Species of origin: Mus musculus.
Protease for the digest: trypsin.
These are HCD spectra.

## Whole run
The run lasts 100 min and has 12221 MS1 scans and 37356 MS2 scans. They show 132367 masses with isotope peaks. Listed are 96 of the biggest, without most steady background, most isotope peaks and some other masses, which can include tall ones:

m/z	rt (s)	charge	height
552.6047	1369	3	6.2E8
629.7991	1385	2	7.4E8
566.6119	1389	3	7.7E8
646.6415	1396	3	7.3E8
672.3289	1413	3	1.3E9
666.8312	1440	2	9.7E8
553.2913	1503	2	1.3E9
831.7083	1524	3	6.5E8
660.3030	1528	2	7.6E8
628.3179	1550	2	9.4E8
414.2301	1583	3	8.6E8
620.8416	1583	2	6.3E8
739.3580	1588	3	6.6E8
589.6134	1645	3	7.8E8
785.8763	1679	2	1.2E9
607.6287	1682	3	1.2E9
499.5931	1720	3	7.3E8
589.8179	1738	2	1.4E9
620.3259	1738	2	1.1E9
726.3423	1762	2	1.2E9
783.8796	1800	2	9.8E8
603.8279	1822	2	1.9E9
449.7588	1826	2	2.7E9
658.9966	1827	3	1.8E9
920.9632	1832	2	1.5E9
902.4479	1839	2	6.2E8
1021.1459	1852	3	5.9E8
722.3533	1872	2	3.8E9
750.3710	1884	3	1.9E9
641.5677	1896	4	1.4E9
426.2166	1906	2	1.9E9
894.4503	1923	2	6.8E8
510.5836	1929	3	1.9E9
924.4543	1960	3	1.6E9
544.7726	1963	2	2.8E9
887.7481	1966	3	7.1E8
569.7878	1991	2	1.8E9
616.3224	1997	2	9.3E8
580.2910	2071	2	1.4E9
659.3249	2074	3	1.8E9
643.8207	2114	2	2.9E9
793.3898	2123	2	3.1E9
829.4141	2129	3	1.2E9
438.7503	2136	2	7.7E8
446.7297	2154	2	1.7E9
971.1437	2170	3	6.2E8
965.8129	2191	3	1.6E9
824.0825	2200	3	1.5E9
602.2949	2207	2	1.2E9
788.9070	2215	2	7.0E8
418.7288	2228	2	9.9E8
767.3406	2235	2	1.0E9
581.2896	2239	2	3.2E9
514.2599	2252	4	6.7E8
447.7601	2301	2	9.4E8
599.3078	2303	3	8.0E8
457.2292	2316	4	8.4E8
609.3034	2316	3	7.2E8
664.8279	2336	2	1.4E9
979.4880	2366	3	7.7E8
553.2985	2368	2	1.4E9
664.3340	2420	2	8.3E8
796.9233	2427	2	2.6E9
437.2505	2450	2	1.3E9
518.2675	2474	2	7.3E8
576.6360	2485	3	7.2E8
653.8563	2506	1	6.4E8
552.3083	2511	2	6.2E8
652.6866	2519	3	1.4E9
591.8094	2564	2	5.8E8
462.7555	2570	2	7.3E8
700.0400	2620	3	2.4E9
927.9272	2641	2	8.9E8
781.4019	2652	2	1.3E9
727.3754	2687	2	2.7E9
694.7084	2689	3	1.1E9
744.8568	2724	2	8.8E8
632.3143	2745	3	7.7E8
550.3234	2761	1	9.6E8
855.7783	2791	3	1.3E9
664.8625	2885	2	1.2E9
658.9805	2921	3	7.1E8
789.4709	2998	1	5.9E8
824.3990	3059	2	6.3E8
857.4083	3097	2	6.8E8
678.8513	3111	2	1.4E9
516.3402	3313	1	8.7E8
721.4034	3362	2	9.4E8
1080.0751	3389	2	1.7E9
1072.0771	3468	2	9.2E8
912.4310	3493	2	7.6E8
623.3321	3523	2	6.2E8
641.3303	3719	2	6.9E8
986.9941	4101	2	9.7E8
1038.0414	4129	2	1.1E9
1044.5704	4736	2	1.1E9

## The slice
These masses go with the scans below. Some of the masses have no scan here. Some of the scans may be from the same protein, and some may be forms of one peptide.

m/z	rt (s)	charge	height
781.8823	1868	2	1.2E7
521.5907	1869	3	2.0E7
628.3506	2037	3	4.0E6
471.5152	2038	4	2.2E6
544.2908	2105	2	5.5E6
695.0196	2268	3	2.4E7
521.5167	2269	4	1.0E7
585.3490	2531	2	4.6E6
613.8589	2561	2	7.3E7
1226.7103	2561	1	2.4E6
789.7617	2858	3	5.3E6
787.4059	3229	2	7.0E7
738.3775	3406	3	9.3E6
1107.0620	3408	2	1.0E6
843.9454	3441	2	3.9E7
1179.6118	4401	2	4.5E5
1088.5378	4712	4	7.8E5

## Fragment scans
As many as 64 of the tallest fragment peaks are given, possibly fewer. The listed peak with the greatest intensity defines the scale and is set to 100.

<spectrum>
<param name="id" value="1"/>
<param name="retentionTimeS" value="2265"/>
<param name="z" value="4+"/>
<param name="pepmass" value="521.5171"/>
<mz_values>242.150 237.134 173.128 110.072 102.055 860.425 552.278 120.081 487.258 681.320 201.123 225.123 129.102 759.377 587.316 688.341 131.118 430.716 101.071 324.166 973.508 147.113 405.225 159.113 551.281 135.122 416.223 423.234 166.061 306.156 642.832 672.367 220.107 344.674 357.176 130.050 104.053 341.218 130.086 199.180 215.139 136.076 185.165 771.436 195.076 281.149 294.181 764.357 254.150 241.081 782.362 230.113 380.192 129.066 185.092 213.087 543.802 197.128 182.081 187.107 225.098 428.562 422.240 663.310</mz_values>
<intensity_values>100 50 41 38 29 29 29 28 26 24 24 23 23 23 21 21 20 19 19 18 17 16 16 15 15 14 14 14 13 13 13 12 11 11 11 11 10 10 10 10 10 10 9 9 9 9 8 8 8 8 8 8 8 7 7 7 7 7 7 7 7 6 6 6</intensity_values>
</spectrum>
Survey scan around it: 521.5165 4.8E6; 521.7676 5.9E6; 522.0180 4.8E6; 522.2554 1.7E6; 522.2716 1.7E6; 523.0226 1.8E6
Fragment ions:
147.113,y1
294.181,y2
422.240,y3
551.281,y4
688.341,y5
344.674,y5++
759.377,y6
380.192,y6++
860.425,y7
430.716,y7++
973.508,y8
487.258,y8++
543.802,y9++
587.316,y10++
237.134,b2
324.166,b3
423.234,b4
552.278,b5
681.320,b6
782.362,b7
129.102,y1-H2O
130.086,y1-NH3
642.832,y11-NH3++
306.156,b3-H2O
405.225,b4-H2O
663.310,b6-H2O
764.357,b7-H2O
159.113,internal-SV-CO
173.128,internal-SL-CO
187.107,internal-SV
197.128,internal-LT-H2O
201.123,internal-SL
215.139,internal-LT
225.098,internal-HS
230.113,internal-TQ
101.071,imm(Q)
102.055,imm(E)
110.072,imm(H)
120.081,imm(F)
Rank 1: VHSVEETQSLLTAHEQFK
Conf.: 99%

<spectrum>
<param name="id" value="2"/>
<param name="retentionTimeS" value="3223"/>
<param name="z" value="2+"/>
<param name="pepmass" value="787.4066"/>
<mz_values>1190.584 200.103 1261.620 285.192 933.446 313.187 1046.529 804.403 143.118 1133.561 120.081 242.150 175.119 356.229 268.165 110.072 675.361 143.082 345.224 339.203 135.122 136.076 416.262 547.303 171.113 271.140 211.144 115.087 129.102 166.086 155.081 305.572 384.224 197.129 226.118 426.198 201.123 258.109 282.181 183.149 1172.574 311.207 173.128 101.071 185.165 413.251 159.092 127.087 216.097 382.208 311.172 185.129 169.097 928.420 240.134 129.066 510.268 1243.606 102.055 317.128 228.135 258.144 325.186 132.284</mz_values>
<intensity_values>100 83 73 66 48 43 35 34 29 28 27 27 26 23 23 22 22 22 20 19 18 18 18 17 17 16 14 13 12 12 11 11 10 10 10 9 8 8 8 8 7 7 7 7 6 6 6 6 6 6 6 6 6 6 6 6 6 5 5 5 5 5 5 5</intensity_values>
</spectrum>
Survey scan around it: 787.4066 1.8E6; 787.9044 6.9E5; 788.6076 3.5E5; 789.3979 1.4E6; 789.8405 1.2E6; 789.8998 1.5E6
Fragment ions:
175.119,y1
345.224,y3
416.262,y4
547.303,y5
675.361,y6
804.403,y7
933.446,y8
1046.529,y9
1133.561,y10
1190.584,y11
1261.620,y12
143.082,b2
200.103,b3
313.187,b4
384.224,b5
1172.574,y11-H2O
1243.606,y12-H2O
510.268,b7-H2O
115.087,a2
285.192,a4
356.229,a5
129.066,internal-AG
143.118,internal-GL-CO
171.113,internal-GL
173.128,internal-SL-CO
185.129,internal-LA
201.123,internal-SL
216.097,internal-AGS
240.134,internal-GSL-H2O
242.150,internal-AGL
258.109,internal-EQ
258.144,internal-GSL
101.071,imm(Q)
102.055,imm(E)
Rank 1: AAGLAGSLEEQMAGLR
Conf.: 99%

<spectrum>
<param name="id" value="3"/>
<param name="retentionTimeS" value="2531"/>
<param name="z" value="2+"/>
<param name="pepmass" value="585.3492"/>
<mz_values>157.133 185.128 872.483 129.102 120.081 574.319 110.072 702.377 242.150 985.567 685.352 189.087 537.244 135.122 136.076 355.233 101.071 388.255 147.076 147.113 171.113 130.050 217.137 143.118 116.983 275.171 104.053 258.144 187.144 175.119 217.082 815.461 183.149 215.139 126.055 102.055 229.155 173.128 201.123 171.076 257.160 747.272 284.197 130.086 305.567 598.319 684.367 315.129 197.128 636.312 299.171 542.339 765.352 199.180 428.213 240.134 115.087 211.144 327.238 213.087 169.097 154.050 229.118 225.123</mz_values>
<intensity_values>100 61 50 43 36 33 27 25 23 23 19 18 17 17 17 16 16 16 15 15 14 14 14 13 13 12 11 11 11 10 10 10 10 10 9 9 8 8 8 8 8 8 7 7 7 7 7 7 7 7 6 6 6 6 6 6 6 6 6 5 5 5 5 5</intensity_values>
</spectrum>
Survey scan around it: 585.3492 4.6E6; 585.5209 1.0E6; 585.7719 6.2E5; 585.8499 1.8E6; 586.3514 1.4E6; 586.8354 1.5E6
Fragment ions:
147.113,y1
275.171,y2
388.255,y3
574.319,y5
702.377,y6
815.461,y7
872.483,y8
985.567,y9
185.128,b2
355.233,b4
129.102,y1-H2O
130.086,y1-NH3
257.160,y2-H2O
258.144,y2-NH3
684.367,y6-H2O
685.352,y6-NH3
157.133,a2
327.238,a4
143.118,internal-LG-CO
171.113,internal-LG
242.150,internal-IQ
284.197,internal-ILG
299.171,internal-GIQ
315.129,internal-QGE
428.213,internal-IQGE
101.071,imm(Q)
102.055,imm(E)
Rank 1: AILGIQGEIQK
Conf.: 99%

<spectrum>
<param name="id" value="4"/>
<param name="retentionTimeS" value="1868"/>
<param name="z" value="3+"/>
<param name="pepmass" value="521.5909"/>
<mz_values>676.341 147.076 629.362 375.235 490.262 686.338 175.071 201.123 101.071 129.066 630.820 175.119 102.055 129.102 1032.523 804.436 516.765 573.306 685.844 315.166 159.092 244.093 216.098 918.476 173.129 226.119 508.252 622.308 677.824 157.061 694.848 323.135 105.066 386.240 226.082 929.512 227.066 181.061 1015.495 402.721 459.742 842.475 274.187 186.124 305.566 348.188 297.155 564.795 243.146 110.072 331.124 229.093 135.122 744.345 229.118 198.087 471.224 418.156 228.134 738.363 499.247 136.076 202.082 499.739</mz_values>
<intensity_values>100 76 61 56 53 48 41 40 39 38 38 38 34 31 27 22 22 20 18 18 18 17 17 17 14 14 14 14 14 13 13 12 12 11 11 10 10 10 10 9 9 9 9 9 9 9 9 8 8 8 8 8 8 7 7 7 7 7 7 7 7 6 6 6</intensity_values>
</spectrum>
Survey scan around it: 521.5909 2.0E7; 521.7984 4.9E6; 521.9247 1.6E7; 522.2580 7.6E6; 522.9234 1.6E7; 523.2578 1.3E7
Fragment ions:
175.119,y1
274.187,y2
375.235,y3
490.262,y4
676.341,y5
804.436,y6
402.721,y6++
918.476,y7
459.742,y7++
1032.523,y8
516.765,y8++
573.306,y9++
630.820,y10++
694.848,y11++
738.363,y12++
175.071,b2
418.156,b4
1015.495,y8-NH3
508.252,y8-NH3++
564.795,y9-NH3++
622.308,y10-NH3++
685.844,y11-H2O++
686.338,y11-NH3++
157.061,b2-H2O
147.076,a2
173.129,internal-TV-CO
198.087,internal-SQ-H2O
201.123,internal-TV
216.098,internal-SQ
228.134,internal-IN
229.093,internal-NN
229.118,internal-DI
243.146,internal-NK
244.093,internal-QD
331.124,internal-SQD
101.071,imm(Q)
159.092,imm(W)
Rank 1: SSQDINNKWDTVR
Conf.: 99%

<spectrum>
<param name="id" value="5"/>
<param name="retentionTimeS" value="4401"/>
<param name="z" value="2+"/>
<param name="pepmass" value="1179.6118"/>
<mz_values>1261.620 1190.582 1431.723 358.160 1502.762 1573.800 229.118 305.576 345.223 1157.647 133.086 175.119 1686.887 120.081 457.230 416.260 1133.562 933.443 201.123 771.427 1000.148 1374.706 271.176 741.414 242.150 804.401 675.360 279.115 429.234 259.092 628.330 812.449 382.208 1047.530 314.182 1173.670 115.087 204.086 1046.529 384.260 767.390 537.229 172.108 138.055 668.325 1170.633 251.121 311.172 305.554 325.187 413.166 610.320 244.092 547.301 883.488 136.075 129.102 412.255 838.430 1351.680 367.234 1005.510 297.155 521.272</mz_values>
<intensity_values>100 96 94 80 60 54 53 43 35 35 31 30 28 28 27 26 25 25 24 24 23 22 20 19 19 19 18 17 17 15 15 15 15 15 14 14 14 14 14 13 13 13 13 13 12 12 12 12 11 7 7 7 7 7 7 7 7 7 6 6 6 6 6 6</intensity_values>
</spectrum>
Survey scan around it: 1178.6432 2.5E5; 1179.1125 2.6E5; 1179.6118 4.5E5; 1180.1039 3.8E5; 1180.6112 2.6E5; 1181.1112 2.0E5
Fragment ions:
175.119,y1
345.223,y3
416.260,y4
547.301,y5
675.360,y6
804.401,y7
933.443,y8
1046.529,y9
1133.562,y10
1190.582,y11
1261.620,y12
1374.706,y13
1431.723,y14
1502.762,y15
1573.800,y16
1686.887,y17
229.118,b2
358.160,b3
457.230,b4
271.176,y2-NH3
201.123,a2
429.234,a4
242.150,internal-AGL
259.092,internal-EE
1047.530,y9 13C
Rank 1: VEEVGRLAAGLAGSLEEQMAGLR at M+2
Conf.: 90%

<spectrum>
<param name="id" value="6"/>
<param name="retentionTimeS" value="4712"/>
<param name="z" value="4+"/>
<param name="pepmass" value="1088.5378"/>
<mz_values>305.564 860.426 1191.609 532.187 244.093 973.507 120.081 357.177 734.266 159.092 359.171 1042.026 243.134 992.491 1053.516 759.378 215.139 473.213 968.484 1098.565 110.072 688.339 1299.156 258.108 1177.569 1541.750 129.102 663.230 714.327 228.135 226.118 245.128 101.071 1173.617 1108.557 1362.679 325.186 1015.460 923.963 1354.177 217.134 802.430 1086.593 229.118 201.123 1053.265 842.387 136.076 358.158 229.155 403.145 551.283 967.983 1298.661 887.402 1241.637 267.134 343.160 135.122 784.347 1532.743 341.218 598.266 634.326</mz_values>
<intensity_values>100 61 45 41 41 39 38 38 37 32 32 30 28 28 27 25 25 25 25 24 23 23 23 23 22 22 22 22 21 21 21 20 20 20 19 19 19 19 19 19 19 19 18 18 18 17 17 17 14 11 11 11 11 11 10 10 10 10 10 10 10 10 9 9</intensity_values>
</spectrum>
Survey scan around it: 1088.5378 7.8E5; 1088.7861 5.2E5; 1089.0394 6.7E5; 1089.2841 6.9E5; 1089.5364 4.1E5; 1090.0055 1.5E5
Compared with scan 1, this peptide measures about 2268.08 Da heavier. Recurring here: scan 1's y4, y5, y6, y7 and y8.
Fragment ions:
551.283,y4
688.339,y5
759.378,y6
860.426,y7
973.507,y8
1086.593,y9
1173.617,y10
923.963,y16++
992.491,y17++
1042.026,y18++
1098.565,y19++
1191.609,y20++
1298.661,y22++
1362.679,y23++
129.102,y1-H2O
1354.177,y23-NH3++
1532.743,y26-NH3++
598.266,b6-NH3
784.347,b7-NH3
244.093,internal-DGA
343.160,internal-QDV
357.177,internal-DLQ
358.158,internal-IED
359.171,internal-PFN
473.213,internal-PFNN
101.071,imm(Q)
110.072,imm(H)
120.081,imm(F)
159.092,imm(W)
1299.156,y22++ 13C
Rank 1: AAPFNNWLDGAIEDLQDVWLVHSVEETQSLLTAHEQFK
Conf.: 90%

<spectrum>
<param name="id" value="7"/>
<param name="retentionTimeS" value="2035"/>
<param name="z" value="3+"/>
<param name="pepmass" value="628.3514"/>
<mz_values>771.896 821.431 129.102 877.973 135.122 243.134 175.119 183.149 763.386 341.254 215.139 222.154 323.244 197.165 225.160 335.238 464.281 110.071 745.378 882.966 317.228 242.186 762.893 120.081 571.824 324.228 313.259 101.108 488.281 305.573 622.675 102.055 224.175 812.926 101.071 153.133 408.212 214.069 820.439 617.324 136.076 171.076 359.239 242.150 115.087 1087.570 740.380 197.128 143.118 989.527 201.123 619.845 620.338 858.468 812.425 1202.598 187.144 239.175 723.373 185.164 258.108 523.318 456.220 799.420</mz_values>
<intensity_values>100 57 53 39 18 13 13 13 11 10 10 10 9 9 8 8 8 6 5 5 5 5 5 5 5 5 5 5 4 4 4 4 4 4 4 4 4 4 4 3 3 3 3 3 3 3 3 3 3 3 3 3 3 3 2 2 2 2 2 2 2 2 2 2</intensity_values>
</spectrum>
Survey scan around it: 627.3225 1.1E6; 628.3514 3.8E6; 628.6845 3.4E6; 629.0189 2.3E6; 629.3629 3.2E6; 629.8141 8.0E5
Fragment ions:
175.119,y1
359.239,y3
488.281,y4
617.324,y5
745.378,y6
858.468,y7
1087.570,y9
1202.598,y10
723.373,y12++
771.896,y13++
821.431,y14++
877.973,y15++
242.186,b2
341.254,b3
763.386,y13-NH3++
812.425,y14-H2O++
224.175,b2-H2O
225.160,b2-NH3
323.244,b3-H2O
324.228,b3-NH3
101.108,a1
313.259,a3
622.675,parent-NH3+++
187.144,internal-TL-CO
197.128,internal-VP
215.139,internal-TL
242.150,internal-LQ
243.134,internal-EL
258.108,internal-QE
456.220,internal-PSRD
101.071,imm(Q)
102.055,imm(E)
812.926,y14-H2O++ 13C
Rank 1: KLVPSRDQTLQEELAR
Conf.: 99%

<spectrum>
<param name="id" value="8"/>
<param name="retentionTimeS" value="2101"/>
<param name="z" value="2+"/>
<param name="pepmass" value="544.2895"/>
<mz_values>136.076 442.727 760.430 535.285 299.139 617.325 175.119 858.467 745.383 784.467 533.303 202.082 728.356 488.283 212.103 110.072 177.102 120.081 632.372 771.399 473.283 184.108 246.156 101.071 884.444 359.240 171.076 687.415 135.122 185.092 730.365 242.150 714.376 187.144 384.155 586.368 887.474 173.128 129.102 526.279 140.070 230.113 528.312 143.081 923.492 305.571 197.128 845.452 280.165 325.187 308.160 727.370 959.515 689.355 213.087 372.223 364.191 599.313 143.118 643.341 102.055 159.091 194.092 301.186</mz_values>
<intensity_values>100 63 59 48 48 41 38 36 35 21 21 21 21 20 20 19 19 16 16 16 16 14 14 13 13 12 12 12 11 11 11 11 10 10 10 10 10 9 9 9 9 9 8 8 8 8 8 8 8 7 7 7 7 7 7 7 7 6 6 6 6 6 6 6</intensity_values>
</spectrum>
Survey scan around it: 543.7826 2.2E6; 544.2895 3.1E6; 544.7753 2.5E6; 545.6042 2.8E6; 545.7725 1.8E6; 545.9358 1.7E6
Compared with scan 7, the neutral mass is about 795.47 Da lighter. Recurring here: scan 7's y1, y3, y4, y5, y6 and y7.
Fragment ions:
175.119,y1
246.156,y2
359.240,y3
488.283,y4
617.325,y5
745.383,y6
858.467,y7
959.515,y8
230.113,b2
599.313,y5-H2O
727.370,y6-H2O
728.356,y6-NH3
364.191,y6-H2O++
212.103,b2-H2O
213.087,b2-NH3
325.187,b3-H2O
101.071,a1
535.285,parent-H2O++
102.055,imm(E)
Rank 1: QTLQEELAR
Conf.: 99%

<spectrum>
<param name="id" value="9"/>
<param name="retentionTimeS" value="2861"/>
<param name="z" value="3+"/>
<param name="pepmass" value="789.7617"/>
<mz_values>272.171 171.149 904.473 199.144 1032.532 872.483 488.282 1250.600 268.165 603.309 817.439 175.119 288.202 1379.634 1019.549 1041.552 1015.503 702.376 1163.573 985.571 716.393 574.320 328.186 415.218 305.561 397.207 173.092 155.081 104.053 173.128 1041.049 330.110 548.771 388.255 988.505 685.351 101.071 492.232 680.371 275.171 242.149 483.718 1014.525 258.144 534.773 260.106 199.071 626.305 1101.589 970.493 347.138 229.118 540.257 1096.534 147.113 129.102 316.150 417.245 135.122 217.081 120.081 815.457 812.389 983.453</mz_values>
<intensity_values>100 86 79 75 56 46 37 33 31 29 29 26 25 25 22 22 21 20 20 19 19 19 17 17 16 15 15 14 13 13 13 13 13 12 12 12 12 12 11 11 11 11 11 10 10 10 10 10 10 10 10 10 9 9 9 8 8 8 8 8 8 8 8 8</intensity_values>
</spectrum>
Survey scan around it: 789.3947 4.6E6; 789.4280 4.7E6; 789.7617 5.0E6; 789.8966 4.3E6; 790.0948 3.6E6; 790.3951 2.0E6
Fragment ions:
147.113,y1
275.171,y2
388.255,y3
574.320,y5
702.376,y6
815.457,y7
872.483,y8
985.571,y9
173.092,b2
129.102,y1-H2O
258.144,y2-NH3
685.351,y6-NH3
155.081,b2-H2O
268.165,b3-H2O
1250.600,b12-NH3
242.149,internal-GAI
101.071,imm(Q)
Rank 1: ATLPEADRERGAILGIQGEIQK at M+2
Conf.: 90%

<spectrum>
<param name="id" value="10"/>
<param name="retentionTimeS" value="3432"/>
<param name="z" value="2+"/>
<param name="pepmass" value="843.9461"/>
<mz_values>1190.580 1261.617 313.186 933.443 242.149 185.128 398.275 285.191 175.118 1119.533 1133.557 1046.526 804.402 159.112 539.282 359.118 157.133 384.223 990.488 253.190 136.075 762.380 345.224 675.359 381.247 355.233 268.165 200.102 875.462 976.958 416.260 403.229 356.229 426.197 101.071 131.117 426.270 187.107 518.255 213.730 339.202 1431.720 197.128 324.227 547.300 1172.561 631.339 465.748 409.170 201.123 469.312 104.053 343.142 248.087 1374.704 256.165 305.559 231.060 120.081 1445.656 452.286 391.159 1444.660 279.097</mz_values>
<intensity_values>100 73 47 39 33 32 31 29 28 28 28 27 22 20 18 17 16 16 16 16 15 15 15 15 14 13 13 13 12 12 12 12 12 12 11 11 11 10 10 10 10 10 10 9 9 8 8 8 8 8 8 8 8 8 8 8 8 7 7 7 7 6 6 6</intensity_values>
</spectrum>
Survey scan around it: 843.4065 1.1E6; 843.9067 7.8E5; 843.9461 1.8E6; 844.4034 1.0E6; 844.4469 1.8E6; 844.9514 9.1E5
Against scan 2, this peptide measures about 113.08 Da heavier. Recurring here: scan 2's y5, y6, y7, y8, y9, y10, y11 and y12. Shifted by that mass: scan 2's b2 to 256.165 (b3 here), b3 to 313.186 (b4 here), b4 to 426.270 (b5 here).
Fragment ions:
175.118,y1
345.224,y3
416.260,y4
547.300,y5
675.359,y6
804.402,y7
933.443,y8
1046.526,y9
1133.557,y10
1190.580,y11
1261.617,y12
1374.704,y13
1431.720,y14
185.128,b2
256.165,b3
313.186,b4
426.270,b5
1172.561,y11-H2O
157.133,a2
285.191,a4
398.275,a5
200.102,internal-AAG
201.123,internal-SL
242.149,internal-AGL
101.071,imm(Q)
104.053,imm(M)
Rank 1: LAAGLAGSLEEQMAGLR
Conf.: 99%

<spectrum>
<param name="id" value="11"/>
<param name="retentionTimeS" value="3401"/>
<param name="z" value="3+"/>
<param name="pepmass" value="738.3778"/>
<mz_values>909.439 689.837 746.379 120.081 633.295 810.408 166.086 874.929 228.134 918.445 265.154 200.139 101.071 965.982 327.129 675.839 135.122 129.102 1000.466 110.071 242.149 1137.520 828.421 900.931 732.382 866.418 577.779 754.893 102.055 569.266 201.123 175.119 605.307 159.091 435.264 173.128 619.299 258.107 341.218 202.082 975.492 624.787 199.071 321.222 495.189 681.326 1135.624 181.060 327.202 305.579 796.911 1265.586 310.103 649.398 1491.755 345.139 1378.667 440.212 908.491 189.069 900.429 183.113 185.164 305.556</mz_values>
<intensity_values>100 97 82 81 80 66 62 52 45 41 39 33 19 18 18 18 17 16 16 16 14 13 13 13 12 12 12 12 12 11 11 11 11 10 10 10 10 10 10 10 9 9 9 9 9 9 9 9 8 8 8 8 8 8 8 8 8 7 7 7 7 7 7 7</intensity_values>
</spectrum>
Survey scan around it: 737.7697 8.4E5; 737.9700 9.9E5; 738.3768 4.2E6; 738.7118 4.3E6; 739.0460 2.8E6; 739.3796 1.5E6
Fragment ions:
166.086,y1
265.154,y2
202.082,b2
828.421,b7
1000.466,b9
1137.520,b10
569.266,b10++
1265.586,b11
633.295,b11++
1378.667,b12
689.837,b12++
1491.755,b13
746.379,b13++
810.408,b14++
874.929,b15++
918.445,b16++
624.787,b11-NH3++
681.326,b12-NH3++
866.418,b15-NH3++
909.439,b16-H2O++
965.982,b17-H2O++
173.128,internal-SL-CO
183.113,internal-SL-H2O
200.139,internal-NI-CO
201.123,internal-SL
228.134,internal-NI
242.149,internal-QL
258.107,internal-QE
327.129,internal-QES-H2O
345.139,internal-QES
101.071,imm(Q)
102.055,imm(E)
110.071,imm(H)
120.081,imm(F)
Rank 1: SNIDRLEGDHQLLQESLVF
Conf.: 99%

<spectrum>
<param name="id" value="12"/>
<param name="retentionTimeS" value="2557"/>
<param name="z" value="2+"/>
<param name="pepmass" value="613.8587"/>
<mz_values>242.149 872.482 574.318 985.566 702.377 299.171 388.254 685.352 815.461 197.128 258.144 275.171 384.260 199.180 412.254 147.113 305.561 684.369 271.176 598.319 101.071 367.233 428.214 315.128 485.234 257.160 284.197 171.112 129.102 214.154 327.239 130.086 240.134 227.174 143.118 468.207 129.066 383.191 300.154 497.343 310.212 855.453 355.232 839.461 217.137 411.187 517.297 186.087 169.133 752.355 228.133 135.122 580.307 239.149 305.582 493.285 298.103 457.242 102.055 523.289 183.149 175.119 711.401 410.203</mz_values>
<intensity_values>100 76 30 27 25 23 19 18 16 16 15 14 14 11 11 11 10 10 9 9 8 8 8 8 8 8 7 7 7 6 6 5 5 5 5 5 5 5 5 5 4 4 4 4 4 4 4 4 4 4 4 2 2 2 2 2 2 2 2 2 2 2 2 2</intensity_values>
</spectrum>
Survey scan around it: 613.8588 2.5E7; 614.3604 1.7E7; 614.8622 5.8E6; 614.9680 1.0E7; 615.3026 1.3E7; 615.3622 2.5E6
Relative to scan 3, the neutral mass is about 57.02 Da heavier. The peaks in common include that scan's y1, y2, y3, y5, y6, y7, y8 and y9. Shifted by that mass: scan 3's b2 to 242.149 (b3 here), b4 to 412.254 (b5 here).
Fragment ions:
147.113,y1
275.171,y2
388.254,y3
517.297,y4
574.318,y5
702.377,y6
815.461,y7
872.482,y8
985.566,y9
493.285,y9++
129.066,b2
242.149,b3
355.232,b4
412.254,b5
839.461,b9
129.102,y1-H2O
130.086,y1-NH3
257.160,y2-H2O
258.144,y2-NH3
684.369,y6-H2O
685.352,y6-NH3
855.453,y8-NH3
101.071,a2
214.154,a3
327.239,a4
384.260,a5
143.118,internal-LG-CO
171.112,internal-LG
186.087,internal-QG
199.180,internal-IL-CO
227.174,internal-IL
284.197,internal-ILG
299.171,internal-GIQ
300.154,internal-GEI
315.128,internal-QGE
428.214,internal-IQGE
102.055,imm(E)
Rank 1: GAILGIQGEIQK
Conf.: 99%

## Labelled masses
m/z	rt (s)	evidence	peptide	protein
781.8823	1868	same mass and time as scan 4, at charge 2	SSQDINNKWDTVR	Actn3
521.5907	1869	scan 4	SSQDINNKWDTVR	Actn3
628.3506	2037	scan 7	KLVPSRDQTLQEELAR	Actn3
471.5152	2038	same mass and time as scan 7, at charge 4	KLVPSRDQTLQEELAR	Actn3
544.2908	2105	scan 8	QTLQEELAR	Actn3
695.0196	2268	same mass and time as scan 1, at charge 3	VHSVEETQSLLTAHEQFK	Actn3
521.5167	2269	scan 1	VHSVEETQSLLTAHEQFK	Actn3
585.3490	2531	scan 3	AILGIQGEIQK	Actn3
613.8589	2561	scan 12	GAILGIQGEIQK	Actn3
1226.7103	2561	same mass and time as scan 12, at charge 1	GAILGIQGEIQK	Actn3
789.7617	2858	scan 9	ATLPEADRERGAILGIQGEIQK at M+2	Actn3
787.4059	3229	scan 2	AAGLAGSLEEQMAGLR	Actn3
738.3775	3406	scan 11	SNIDRLEGDHQLLQESLVF	Actn3
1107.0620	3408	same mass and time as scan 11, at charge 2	SNIDRLEGDHQLLQESLVF	Actn3
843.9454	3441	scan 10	LAAGLAGSLEEQMAGLR	Actn3
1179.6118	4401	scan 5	VEEVGRLAAGLAGSLEEQMAGLR at M+2	Actn3
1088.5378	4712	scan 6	AAPFNNWLDGAIEDLQDVWLVHSVEETQSLLTAHEQFK	Actn3

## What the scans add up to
- Scans 1, 2, 3, 4, 5, 6, 7, 8, 9, 10, 11 and 12: 12 peptides of Alpha-actinin-3 (Actn3, O88990). These scans cover residues 531-590, 609-637, 663-685 and 696-714 of its 900 residues.